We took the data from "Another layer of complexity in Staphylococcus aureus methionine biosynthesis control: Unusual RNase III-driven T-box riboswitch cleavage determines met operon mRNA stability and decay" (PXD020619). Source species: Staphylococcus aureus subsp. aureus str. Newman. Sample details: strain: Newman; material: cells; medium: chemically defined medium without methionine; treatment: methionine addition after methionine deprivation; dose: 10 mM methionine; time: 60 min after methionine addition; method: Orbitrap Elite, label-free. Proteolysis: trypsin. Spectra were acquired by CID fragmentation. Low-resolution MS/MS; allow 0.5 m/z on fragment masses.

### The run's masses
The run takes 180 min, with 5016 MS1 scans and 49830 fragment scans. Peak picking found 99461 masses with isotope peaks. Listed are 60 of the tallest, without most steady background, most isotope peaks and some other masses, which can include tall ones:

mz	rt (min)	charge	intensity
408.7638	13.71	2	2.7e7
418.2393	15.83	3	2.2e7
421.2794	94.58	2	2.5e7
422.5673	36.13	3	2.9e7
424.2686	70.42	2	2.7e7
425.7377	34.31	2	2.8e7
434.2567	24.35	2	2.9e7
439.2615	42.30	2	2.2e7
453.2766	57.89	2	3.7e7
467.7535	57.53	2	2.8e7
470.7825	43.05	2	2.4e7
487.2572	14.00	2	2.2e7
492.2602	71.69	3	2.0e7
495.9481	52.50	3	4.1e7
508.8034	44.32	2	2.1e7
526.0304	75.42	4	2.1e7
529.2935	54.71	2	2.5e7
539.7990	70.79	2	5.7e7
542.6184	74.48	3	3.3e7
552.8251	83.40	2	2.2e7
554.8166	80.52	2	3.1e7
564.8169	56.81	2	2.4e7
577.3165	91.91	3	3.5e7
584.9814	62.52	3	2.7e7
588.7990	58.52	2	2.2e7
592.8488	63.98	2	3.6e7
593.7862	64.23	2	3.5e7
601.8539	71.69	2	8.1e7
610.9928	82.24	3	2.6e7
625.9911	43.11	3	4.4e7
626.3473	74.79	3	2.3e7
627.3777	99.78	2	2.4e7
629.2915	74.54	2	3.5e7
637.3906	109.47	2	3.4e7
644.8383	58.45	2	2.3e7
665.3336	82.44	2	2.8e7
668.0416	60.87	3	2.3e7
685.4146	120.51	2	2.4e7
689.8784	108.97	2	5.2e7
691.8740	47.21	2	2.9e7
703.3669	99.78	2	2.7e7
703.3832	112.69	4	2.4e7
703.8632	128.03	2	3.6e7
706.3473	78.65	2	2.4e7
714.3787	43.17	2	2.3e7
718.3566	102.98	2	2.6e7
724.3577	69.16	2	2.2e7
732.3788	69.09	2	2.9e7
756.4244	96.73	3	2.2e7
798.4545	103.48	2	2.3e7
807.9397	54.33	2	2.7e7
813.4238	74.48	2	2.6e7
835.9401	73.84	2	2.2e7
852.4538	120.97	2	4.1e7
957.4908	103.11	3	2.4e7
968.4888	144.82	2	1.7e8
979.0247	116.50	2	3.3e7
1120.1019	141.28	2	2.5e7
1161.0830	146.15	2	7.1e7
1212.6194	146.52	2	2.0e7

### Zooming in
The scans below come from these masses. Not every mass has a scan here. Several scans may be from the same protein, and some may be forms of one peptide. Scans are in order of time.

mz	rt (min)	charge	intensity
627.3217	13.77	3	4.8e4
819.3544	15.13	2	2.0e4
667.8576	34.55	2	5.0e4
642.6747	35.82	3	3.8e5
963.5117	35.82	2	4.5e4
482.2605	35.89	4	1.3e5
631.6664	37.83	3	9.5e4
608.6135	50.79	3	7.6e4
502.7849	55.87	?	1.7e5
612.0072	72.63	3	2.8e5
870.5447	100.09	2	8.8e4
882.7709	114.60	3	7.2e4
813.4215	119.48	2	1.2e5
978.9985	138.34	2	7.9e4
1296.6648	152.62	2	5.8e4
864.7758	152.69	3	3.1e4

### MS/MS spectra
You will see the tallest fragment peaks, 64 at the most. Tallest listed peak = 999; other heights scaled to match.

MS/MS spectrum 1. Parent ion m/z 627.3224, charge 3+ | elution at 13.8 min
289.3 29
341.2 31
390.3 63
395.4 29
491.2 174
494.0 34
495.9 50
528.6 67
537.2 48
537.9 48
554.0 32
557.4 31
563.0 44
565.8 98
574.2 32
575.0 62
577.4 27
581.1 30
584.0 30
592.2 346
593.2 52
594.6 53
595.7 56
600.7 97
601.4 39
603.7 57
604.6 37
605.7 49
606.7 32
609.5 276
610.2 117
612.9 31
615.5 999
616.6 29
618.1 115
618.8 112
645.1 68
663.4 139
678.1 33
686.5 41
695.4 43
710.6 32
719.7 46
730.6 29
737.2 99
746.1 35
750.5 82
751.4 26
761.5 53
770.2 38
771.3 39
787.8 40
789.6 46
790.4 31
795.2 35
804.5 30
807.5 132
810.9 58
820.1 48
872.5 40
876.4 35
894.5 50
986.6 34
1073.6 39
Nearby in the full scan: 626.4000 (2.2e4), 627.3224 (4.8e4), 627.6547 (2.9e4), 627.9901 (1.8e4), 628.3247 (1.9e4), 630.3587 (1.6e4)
Fragment matches: y2+ +NR at 289.3; y3+ +T at 390.3; y4+ +T at 491.2; y5+ +T at 592.2; y6+ +A at 663.4; y7+ +S at 750.5; y8+ +G at 807.5; y9+ +S at 894.5; y17++ at 820.1; b9+ at 872.5; b10+ +N at 986.6; b11+ +S at 1073.6; b12++ +G at 565.8; b13++ +S at 609.5; b15++ +AT at 695.4; b16++ +T at 746.1; b16-H2O++ at 737.2; b13-H2O++ or b13-NH3++ at 600.7; y5+ iso1 at 593.2; y7+ iso1 at 751.4
Likeliest peptide: LKVTGNASTNSGSATTTNR
Posterior probability: 99%
Runners-up: n/a

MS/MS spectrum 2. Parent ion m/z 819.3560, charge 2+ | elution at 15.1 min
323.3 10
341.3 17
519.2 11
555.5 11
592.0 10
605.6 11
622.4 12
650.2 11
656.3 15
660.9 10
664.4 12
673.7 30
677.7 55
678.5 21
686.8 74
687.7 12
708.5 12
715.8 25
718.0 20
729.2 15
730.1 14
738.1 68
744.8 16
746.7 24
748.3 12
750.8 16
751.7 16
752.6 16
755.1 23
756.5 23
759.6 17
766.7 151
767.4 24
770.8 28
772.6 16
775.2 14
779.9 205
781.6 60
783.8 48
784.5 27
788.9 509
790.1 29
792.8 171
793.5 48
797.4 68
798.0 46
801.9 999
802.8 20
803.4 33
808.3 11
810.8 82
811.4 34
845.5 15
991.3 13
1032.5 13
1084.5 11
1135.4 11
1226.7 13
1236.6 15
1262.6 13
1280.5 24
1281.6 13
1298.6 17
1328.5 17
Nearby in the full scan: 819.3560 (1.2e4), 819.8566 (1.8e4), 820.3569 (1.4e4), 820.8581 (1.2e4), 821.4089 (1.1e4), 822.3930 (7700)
Fragment matches: no ion series assigned
Likeliest peptide: no peptide assigned

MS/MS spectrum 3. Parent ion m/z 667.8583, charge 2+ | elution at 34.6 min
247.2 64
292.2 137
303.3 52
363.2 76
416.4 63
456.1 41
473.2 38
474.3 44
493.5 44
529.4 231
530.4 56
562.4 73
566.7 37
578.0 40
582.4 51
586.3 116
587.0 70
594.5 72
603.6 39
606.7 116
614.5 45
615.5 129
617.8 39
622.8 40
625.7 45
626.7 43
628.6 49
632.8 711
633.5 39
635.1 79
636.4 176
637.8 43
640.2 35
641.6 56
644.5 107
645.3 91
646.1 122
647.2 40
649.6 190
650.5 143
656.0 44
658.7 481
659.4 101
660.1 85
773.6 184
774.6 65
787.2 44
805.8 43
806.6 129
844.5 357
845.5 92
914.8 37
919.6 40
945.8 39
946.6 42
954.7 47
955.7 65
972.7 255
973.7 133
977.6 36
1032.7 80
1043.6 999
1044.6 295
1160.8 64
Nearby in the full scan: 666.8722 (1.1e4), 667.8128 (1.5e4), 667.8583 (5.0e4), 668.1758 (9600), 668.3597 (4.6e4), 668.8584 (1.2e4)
Fragment matches: y2+ +QR at 303.3; y3+ +I at 416.4; y4+ +L at 529.4; y5+ +D at 644.5; y6+ +E at 773.6; y7+ +A at 844.5; y8+ +Q at 972.7; y9+ +A at 1043.6; y10++ +K at 586.3; b2+ +YK at 292.2; b3+ +A at 363.2; b5+ +QA at 562.4; b7+ +ED at 806.6; b8+ +L at 919.6; b9+ +I at 1032.7; b10+ +Q at 1160.8; y8-H2O+ at 954.7; y8-NH3+ at 955.7; b4-NH3+ at 474.3; p-H2O++ at 658.7; y4+ iso1 at 530.4; y6+ iso1 at 774.6; y7+ iso1 at 845.5; y8+ iso1 at 973.7; y9+ iso1 at 1044.6
Likeliest peptide: YKAQAEDLIQR
Posterior probability: 99%
Runners-up: n/a

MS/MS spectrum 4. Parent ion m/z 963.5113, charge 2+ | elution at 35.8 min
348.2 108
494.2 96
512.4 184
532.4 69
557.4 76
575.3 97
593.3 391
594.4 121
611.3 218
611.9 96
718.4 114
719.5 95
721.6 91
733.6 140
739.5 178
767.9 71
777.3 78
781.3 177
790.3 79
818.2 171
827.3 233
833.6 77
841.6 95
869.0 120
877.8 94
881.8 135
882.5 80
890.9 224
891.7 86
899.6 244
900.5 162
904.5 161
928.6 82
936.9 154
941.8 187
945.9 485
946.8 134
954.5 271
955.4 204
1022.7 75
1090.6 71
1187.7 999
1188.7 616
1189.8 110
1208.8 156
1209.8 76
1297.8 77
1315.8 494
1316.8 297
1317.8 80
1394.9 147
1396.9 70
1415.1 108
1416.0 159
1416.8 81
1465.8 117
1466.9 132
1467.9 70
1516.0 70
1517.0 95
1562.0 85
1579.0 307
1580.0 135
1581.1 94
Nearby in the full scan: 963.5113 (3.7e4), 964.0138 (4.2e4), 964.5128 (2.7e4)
Fragment matches: y3+ +SNK at 348.2; y5+ +AI at 532.4; y6+ +W at 718.4; y8+ +SV at 904.5; y10+ +GE at 1090.6; y11+ +P at 1187.7; y12+ +K at 1315.8; y13+ +V at 1415.1; y14+ +T at 1516.0; y15++ +H at 827.3; y16++ +T at 877.8; b5+ at 512.4; b6+ +V at 611.3; b7+ +K at 739.5; b10+ +PGE at 1022.7; b12+ +SV at 1208.8; b13+ +W at 1394.9; b14+ +A at 1465.8; b14++ at 733.6; b15+ +I at 1579.0; b15++ at 790.3; b16++ +S at 833.6; y12-H2O+ at 1297.8; y13-H2O+ at 1396.9; b5-H2O+ at 494.2; b6-H2O+ at 593.3; b7-H2O+ at 721.6; b15-NH3+ at 1562.0; p-H2O++ at 954.5; b6-H2O+ iso1 at 594.4; y11+ iso1 at 1188.7; b12+ iso1 at 1209.8; y12+ iso1 at 1316.8; b14+ iso1 at 1466.9; b15+ iso1 at 1580.0
Likeliest peptide: ATTHTVKPGESVWAISNK
Posterior probability: 99%
Runners-up: n/a

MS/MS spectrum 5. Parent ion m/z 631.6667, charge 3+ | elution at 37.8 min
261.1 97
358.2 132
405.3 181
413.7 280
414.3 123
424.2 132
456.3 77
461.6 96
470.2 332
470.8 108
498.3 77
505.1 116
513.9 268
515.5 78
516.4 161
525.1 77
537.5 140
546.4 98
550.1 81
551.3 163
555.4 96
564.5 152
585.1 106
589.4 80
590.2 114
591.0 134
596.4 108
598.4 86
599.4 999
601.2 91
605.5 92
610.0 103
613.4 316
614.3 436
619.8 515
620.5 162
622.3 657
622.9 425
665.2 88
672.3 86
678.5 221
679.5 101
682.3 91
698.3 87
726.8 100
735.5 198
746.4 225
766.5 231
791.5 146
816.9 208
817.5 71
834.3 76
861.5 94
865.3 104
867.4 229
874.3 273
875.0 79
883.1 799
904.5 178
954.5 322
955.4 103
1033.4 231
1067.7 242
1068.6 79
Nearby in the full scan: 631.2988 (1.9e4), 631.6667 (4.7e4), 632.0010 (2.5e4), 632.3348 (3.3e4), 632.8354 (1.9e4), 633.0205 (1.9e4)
Fragment matches: y2+ +NK at 261.1; y3+ +Y at 424.2; y4+ +L at 537.5; y6+ +TQ at 766.5; y7+ +T at 867.4; y8+ +S at 954.5; y9+ +L at 1067.7; y10++ +Q at 598.4; y14++ at 834.3; y15++ +P at 883.1; b4+ at 414.3; b5+ +H at 551.3; b6+ +F at 698.3; b8++ +QL at 470.2; b9++ +S at 513.9; b10++ +T at 564.5; b13++ +TQL at 735.5; b14++ +Y at 816.9; b10-H2O++ at 555.4; y8+ iso1 at 955.4; y9+ iso1 at 1068.6
Likeliest peptide: KPTSHFQLSTTQLYNK
Posterior probability: 99%
Runners-up: n/a

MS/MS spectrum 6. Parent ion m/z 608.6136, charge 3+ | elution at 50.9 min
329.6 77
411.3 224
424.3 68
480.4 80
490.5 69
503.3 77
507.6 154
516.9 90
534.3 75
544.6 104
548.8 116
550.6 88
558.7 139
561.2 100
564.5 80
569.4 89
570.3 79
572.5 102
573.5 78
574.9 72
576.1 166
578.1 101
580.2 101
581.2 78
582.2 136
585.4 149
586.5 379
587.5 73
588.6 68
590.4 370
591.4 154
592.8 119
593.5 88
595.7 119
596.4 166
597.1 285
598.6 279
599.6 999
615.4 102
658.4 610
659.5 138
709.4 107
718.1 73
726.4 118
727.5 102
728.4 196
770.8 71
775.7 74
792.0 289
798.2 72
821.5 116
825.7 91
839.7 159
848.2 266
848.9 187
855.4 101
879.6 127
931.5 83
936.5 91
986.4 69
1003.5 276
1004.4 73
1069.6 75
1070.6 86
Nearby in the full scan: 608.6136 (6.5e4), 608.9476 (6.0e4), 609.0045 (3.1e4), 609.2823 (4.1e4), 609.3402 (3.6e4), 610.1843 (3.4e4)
Fragment matches: y4+ at 561.2; y5+ +P at 658.4; y5++ at 329.6; y6+ +Y at 821.5; y6++ at 411.3; y7+ +D at 936.5; y8++ +C(+57.02) at 548.8; y12++ at 792.0; b5+ at 615.4; b6+ +L at 728.4; b8+ +C(+57.02)D at 1003.5; b12++ at 770.8; b8-NH3+ at 986.4; b9-H2O++ at 574.9; b13++ or y13-H2O++ at 839.7; y5+ iso1 at 659.5; b8+ iso1 at 1004.4
Likeliest peptide: KLEDELC(+57.02)DYPNYHK
Posterior probability: 99%
Runners-up: n/a

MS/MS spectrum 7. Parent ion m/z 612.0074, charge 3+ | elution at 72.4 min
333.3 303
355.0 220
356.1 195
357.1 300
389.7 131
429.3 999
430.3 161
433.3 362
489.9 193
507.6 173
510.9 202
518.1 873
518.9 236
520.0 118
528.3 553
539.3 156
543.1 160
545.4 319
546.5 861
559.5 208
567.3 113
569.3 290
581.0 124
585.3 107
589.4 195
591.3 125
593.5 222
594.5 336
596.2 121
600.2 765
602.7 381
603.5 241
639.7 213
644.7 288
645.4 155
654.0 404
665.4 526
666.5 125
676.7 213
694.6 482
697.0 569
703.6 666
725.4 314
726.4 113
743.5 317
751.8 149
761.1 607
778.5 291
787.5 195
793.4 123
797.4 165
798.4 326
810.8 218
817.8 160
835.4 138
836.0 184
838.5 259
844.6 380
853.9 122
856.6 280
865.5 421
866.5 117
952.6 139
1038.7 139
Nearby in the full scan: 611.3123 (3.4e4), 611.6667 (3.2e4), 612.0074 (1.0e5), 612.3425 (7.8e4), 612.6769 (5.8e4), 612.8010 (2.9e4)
Fragment matches: y4+ at 429.3; y5+ +V at 528.3; y6+ +H at 665.4; y6++ at 333.3; y7+ +L at 778.5; y7++ at 389.7; y8+ +S at 865.5; y8++ at 433.3; y9++ +I at 489.9; y10++ +I at 546.5; y12++ +AD at 639.7; y13++ +D at 697.0; y14++ +K at 761.1; y15++ +I at 817.8; y15+++ at 545.4; b7+ at 743.5; b11++ at 585.3; b12++ +H at 654.0; b13++ +V at 703.6; b15++ +PA at 787.5; b16++ +N at 844.6; b7-H2O+ at 725.4; b8-H2O+ at 838.5; b13-H2O++ at 694.6; y4+ iso1 at 430.3; y6+ iso1 at 666.5; y8+ iso1 at 866.5
Likeliest peptide: EAIKDADIISLHVPANK
Posterior probability: 99%
Runners-up: n/a

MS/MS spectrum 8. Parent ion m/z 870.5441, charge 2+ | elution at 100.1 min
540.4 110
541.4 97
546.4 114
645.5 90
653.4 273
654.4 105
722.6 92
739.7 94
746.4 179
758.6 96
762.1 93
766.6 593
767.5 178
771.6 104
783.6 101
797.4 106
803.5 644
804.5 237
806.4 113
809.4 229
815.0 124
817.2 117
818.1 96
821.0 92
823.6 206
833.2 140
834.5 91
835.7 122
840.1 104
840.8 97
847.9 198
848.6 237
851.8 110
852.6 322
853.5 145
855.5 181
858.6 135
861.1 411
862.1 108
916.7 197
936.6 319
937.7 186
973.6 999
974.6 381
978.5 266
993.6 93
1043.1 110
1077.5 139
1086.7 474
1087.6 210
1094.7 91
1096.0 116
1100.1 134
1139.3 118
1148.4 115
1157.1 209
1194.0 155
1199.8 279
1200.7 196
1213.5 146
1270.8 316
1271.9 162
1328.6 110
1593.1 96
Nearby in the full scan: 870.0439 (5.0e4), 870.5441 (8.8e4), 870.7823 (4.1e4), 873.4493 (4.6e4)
Fragment matches: y6+ at 546.4; y7+ +V at 645.5; y8+ +T at 746.4; y9+ +G at 803.5; y10+ +L at 916.7; y11+ +G at 973.6; y12+ +L at 1086.7; y13+ +L at 1199.8; y14+ +A at 1270.8; b5+ at 540.4; b6+ +L at 653.4; b7+ +L at 766.6; b8+ +G at 823.6; b9+ +L at 936.6; b10+ +G at 993.6; b11+ +T at 1094.7; b17+ at 1593.1; p-H2O++ at 861.1; b6+ iso1 at 654.4; b7+ iso1 at 767.5; y9+ iso1 at 804.5; b9+ iso1 at 937.7; y11+ iso1 at 974.6; y12+ iso1 at 1087.6; y13+ iso1 at 1200.7; y14+ iso1 at 1271.9
Likeliest peptide: KLNIALLGLGTVGSGVVK as its M+1 isotope
Posterior probability: 99%
Runners-up: n/a

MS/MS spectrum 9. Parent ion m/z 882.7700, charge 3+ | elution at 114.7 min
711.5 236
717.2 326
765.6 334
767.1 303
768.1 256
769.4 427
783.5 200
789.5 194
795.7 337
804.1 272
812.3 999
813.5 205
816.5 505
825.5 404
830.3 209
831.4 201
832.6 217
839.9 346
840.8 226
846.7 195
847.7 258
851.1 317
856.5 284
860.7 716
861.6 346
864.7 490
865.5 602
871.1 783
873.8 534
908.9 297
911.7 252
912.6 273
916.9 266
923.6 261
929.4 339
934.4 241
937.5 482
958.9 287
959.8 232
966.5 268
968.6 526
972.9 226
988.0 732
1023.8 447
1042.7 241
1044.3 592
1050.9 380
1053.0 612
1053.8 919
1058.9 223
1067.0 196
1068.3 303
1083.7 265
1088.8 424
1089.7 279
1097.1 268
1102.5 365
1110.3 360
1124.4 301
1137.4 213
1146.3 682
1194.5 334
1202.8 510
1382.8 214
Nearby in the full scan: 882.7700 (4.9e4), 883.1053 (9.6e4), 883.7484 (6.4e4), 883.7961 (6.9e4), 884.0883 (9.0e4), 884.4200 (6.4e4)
Fragment matches: y6+ at 711.5; y7+ +T at 812.3; y16++ at 923.6; y17++ +V at 972.9; y18++ +T at 1023.8; y19++ +A at 1058.9; y20++ +S at 1102.5; y21++ +S at 1146.3; y22++ +L at 1202.8; b10+ at 1044.3; b8-H2O+ at 783.5; b17-H2O++ at 908.9; b15++ or y23+++ at 839.9; b18++ or y9+ at 968.6; y7+ iso1 at 813.5
Likeliest peptide: ELLSSATVDQLKDYDGVTTMQFGK
Posterior probability: 99%
Runners-up: n/a

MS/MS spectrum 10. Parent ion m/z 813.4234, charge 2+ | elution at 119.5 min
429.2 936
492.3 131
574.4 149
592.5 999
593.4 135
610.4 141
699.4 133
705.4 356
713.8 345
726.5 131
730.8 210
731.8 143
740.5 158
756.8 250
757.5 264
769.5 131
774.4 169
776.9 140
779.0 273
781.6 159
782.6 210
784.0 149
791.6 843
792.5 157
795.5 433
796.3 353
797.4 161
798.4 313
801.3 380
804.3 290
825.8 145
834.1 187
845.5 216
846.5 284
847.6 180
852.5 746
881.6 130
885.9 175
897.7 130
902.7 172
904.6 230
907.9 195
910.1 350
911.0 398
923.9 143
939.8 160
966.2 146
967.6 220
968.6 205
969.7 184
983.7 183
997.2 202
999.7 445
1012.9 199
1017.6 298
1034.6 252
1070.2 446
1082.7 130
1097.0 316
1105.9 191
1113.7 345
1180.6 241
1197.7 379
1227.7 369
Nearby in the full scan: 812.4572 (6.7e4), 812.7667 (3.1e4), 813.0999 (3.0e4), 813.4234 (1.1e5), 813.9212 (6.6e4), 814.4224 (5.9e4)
Fragment matches: y4+ at 429.2; y5+ +Y at 592.5; y6+ +I at 705.4; y7+ +F at 852.5; y8+ +F at 999.7; y9+ +N at 1113.7; y10+ +N at 1227.7; b9+ at 1034.6; b10+ +Y at 1197.7; y5-H2O+ at 574.4; b6-NH3+ at 610.4; b8-NH3+ at 904.6; b9-NH3+ at 1017.6; b10-NH3+ at 1180.6; y5+ iso1 at 593.4
Likeliest peptide: LN(+0.98)GLNNFFIYPGQK
Posterior probability: 98%
Runners-up: n/a

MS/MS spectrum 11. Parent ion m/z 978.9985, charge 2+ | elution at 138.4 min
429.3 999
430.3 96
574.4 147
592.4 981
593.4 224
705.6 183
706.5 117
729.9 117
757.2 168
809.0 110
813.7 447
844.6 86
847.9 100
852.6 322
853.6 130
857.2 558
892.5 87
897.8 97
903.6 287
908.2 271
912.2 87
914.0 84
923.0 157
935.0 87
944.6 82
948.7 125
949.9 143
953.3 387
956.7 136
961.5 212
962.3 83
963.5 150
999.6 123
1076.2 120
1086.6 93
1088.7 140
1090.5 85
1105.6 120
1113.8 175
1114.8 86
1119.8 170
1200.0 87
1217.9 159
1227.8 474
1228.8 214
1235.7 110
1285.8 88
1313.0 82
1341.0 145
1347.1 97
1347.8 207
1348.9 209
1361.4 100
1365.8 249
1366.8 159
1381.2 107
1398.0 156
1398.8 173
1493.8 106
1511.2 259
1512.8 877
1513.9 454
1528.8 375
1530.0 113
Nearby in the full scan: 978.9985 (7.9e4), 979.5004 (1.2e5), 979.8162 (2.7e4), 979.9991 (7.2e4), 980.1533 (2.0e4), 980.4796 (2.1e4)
Against scan 10, the neutral mass is about 331.15 Da heavier. Shared peaks include scan 10's y4+, y5+, y6+, y7+, y8+ and y10+. Shifted by that mass: that scan's b9+ to 1365.8 (b12+ here), b10+ to 1528.8 (b13+ here).
Fragment matches: y4+ at 429.3; y5+ +Y at 592.4; y6+ +I at 705.6; y7+ +F at 852.6; y8+ +F at 999.6; y10+ +NN at 1227.8; y13+ +N(+0.98)GL at 1512.8; y13++ at 757.2; y14++ +L at 813.7; y15++ +S at 857.2; b8+ at 844.6; b10+ +NF at 1105.6; b12+ +FI at 1365.8; b13+ +Y at 1528.8; y5-H2O+ at 574.4; b11-NH3+ at 1235.7; b12-H2O+ at 1347.8; y4+ iso1 at 430.3; y5+ iso1 at 593.4; y7+ iso1 at 853.6; y10+ iso1 at 1228.8; b12-H2O+ iso1 at 1348.9; b12+ iso1 at 1366.8; y13+ iso1 at 1513.9; b13+ iso1 at 1530.0
Likeliest peptide: IMSLN(+0.98)GLNNFFIYPGQK
Posterior probability: 90%
Runners-up: n/a

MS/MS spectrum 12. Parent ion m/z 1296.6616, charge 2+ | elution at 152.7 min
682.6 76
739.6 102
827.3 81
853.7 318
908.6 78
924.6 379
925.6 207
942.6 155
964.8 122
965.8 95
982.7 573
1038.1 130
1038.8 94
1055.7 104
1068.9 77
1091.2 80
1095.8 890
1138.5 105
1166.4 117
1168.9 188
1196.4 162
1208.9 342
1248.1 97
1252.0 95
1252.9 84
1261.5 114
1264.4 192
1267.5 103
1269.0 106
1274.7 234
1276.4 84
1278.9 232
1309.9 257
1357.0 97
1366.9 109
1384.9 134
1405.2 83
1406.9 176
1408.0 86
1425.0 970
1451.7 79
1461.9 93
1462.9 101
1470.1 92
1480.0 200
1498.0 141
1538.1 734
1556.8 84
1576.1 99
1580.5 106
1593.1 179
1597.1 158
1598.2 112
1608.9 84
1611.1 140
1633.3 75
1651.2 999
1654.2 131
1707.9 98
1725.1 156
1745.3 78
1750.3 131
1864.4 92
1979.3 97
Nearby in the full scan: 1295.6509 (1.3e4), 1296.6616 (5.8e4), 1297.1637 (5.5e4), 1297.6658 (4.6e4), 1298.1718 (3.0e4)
Fragment matches: y5+ at 682.6; y6+ +G at 739.6; y7+ +N at 853.7; y8+ +E at 982.7; y9+ +I at 1095.8; y10+ +I at 1208.9; y11+ +T at 1309.9; y12+ +D at 1425.0; y13+ +L at 1538.1; y14+ +L at 1651.2; y15+ +V at 1750.3; y16+ +N at 1864.4; y17+ +D at 1979.3; b9+ at 942.6; b10+ +L at 1055.7; b11+ +L at 1168.9; b13+ +DT at 1384.9; b14+ +I at 1498.0; b15+ +I at 1611.1; y8-H2O+ at 964.8; y12-H2O+ at 1406.9; y14-H2O+ at 1633.3; b9-H2O+ at 924.6; b10-NH3+ at 1038.8; b13-H2O+ at 1366.9; b14-H2O+ at 1480.0; b15-H2O+ at 1593.1; y8-H2O+ iso1 at 965.8
Likeliest peptide: EIADNADNVLLDTIIENGFFIQK
Posterior probability: 99%
Runners-up: n/a

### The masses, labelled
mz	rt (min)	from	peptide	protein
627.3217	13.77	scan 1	LKVTGNASTNSGSATTTNR	sle1
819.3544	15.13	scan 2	unassigned	-
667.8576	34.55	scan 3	YKAQAEDLIQR	pckA
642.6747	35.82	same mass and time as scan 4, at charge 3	ATTHTVKPGESVWAISNK	sle1
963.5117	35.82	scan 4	ATTHTVKPGESVWAISNK	sle1
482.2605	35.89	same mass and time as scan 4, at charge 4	ATTHTVKPGESVWAISNK	sle1
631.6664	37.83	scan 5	KPTSHFQLSTTQLYNK	pckA
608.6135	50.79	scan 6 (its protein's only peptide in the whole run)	KLEDELC(+57.02)DYPNYHK	Phage transcriptional activator RinA (A0A0H3KHF8) (rests on one peptide)
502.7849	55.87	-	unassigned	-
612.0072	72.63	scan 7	EAIKDADIISLHVPANK	ldhD
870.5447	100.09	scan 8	KLNIALLGLGTVGSGVVK as its M+1 isotope	metL
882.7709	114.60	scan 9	ELLSSATVDQLKDYDGVTTMQFGK	ldhD
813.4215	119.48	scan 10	LN(+0.98)GLNNFFIYPGQK	sle1
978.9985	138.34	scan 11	IMSLN(+0.98)GLNNFFIYPGQK	sle1
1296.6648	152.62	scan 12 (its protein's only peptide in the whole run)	EIADNADNVLLDTIIENGFFIQK	agrC (rests on one peptide)
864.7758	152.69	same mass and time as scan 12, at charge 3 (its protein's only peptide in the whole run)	EIADNADNVLLDTIIENGFFIQK	agrC (rests on one peptide)

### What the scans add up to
- Scans 1, 4, 10 and 11: 4 peptides of N-acetylmuramoyl-L-alanine amidase sle1 (sle1, P0C1U7). These scans cover residues 26-43, 118-131 and 182-217 of its 334 residues.
- Scans 3 and 5: 2 peptides of Phosphoenolpyruvate carboxykinase (ATP) (pckA, A6QHX1). These scans cover residues 18-33 and 497-507 of its 530 residues.
- Scans 7 and 9: 2 peptides of D-lactate dehydrogenase (ldhD, P72357). These scans cover residues 33-56 and 194-210 of its 330 residues.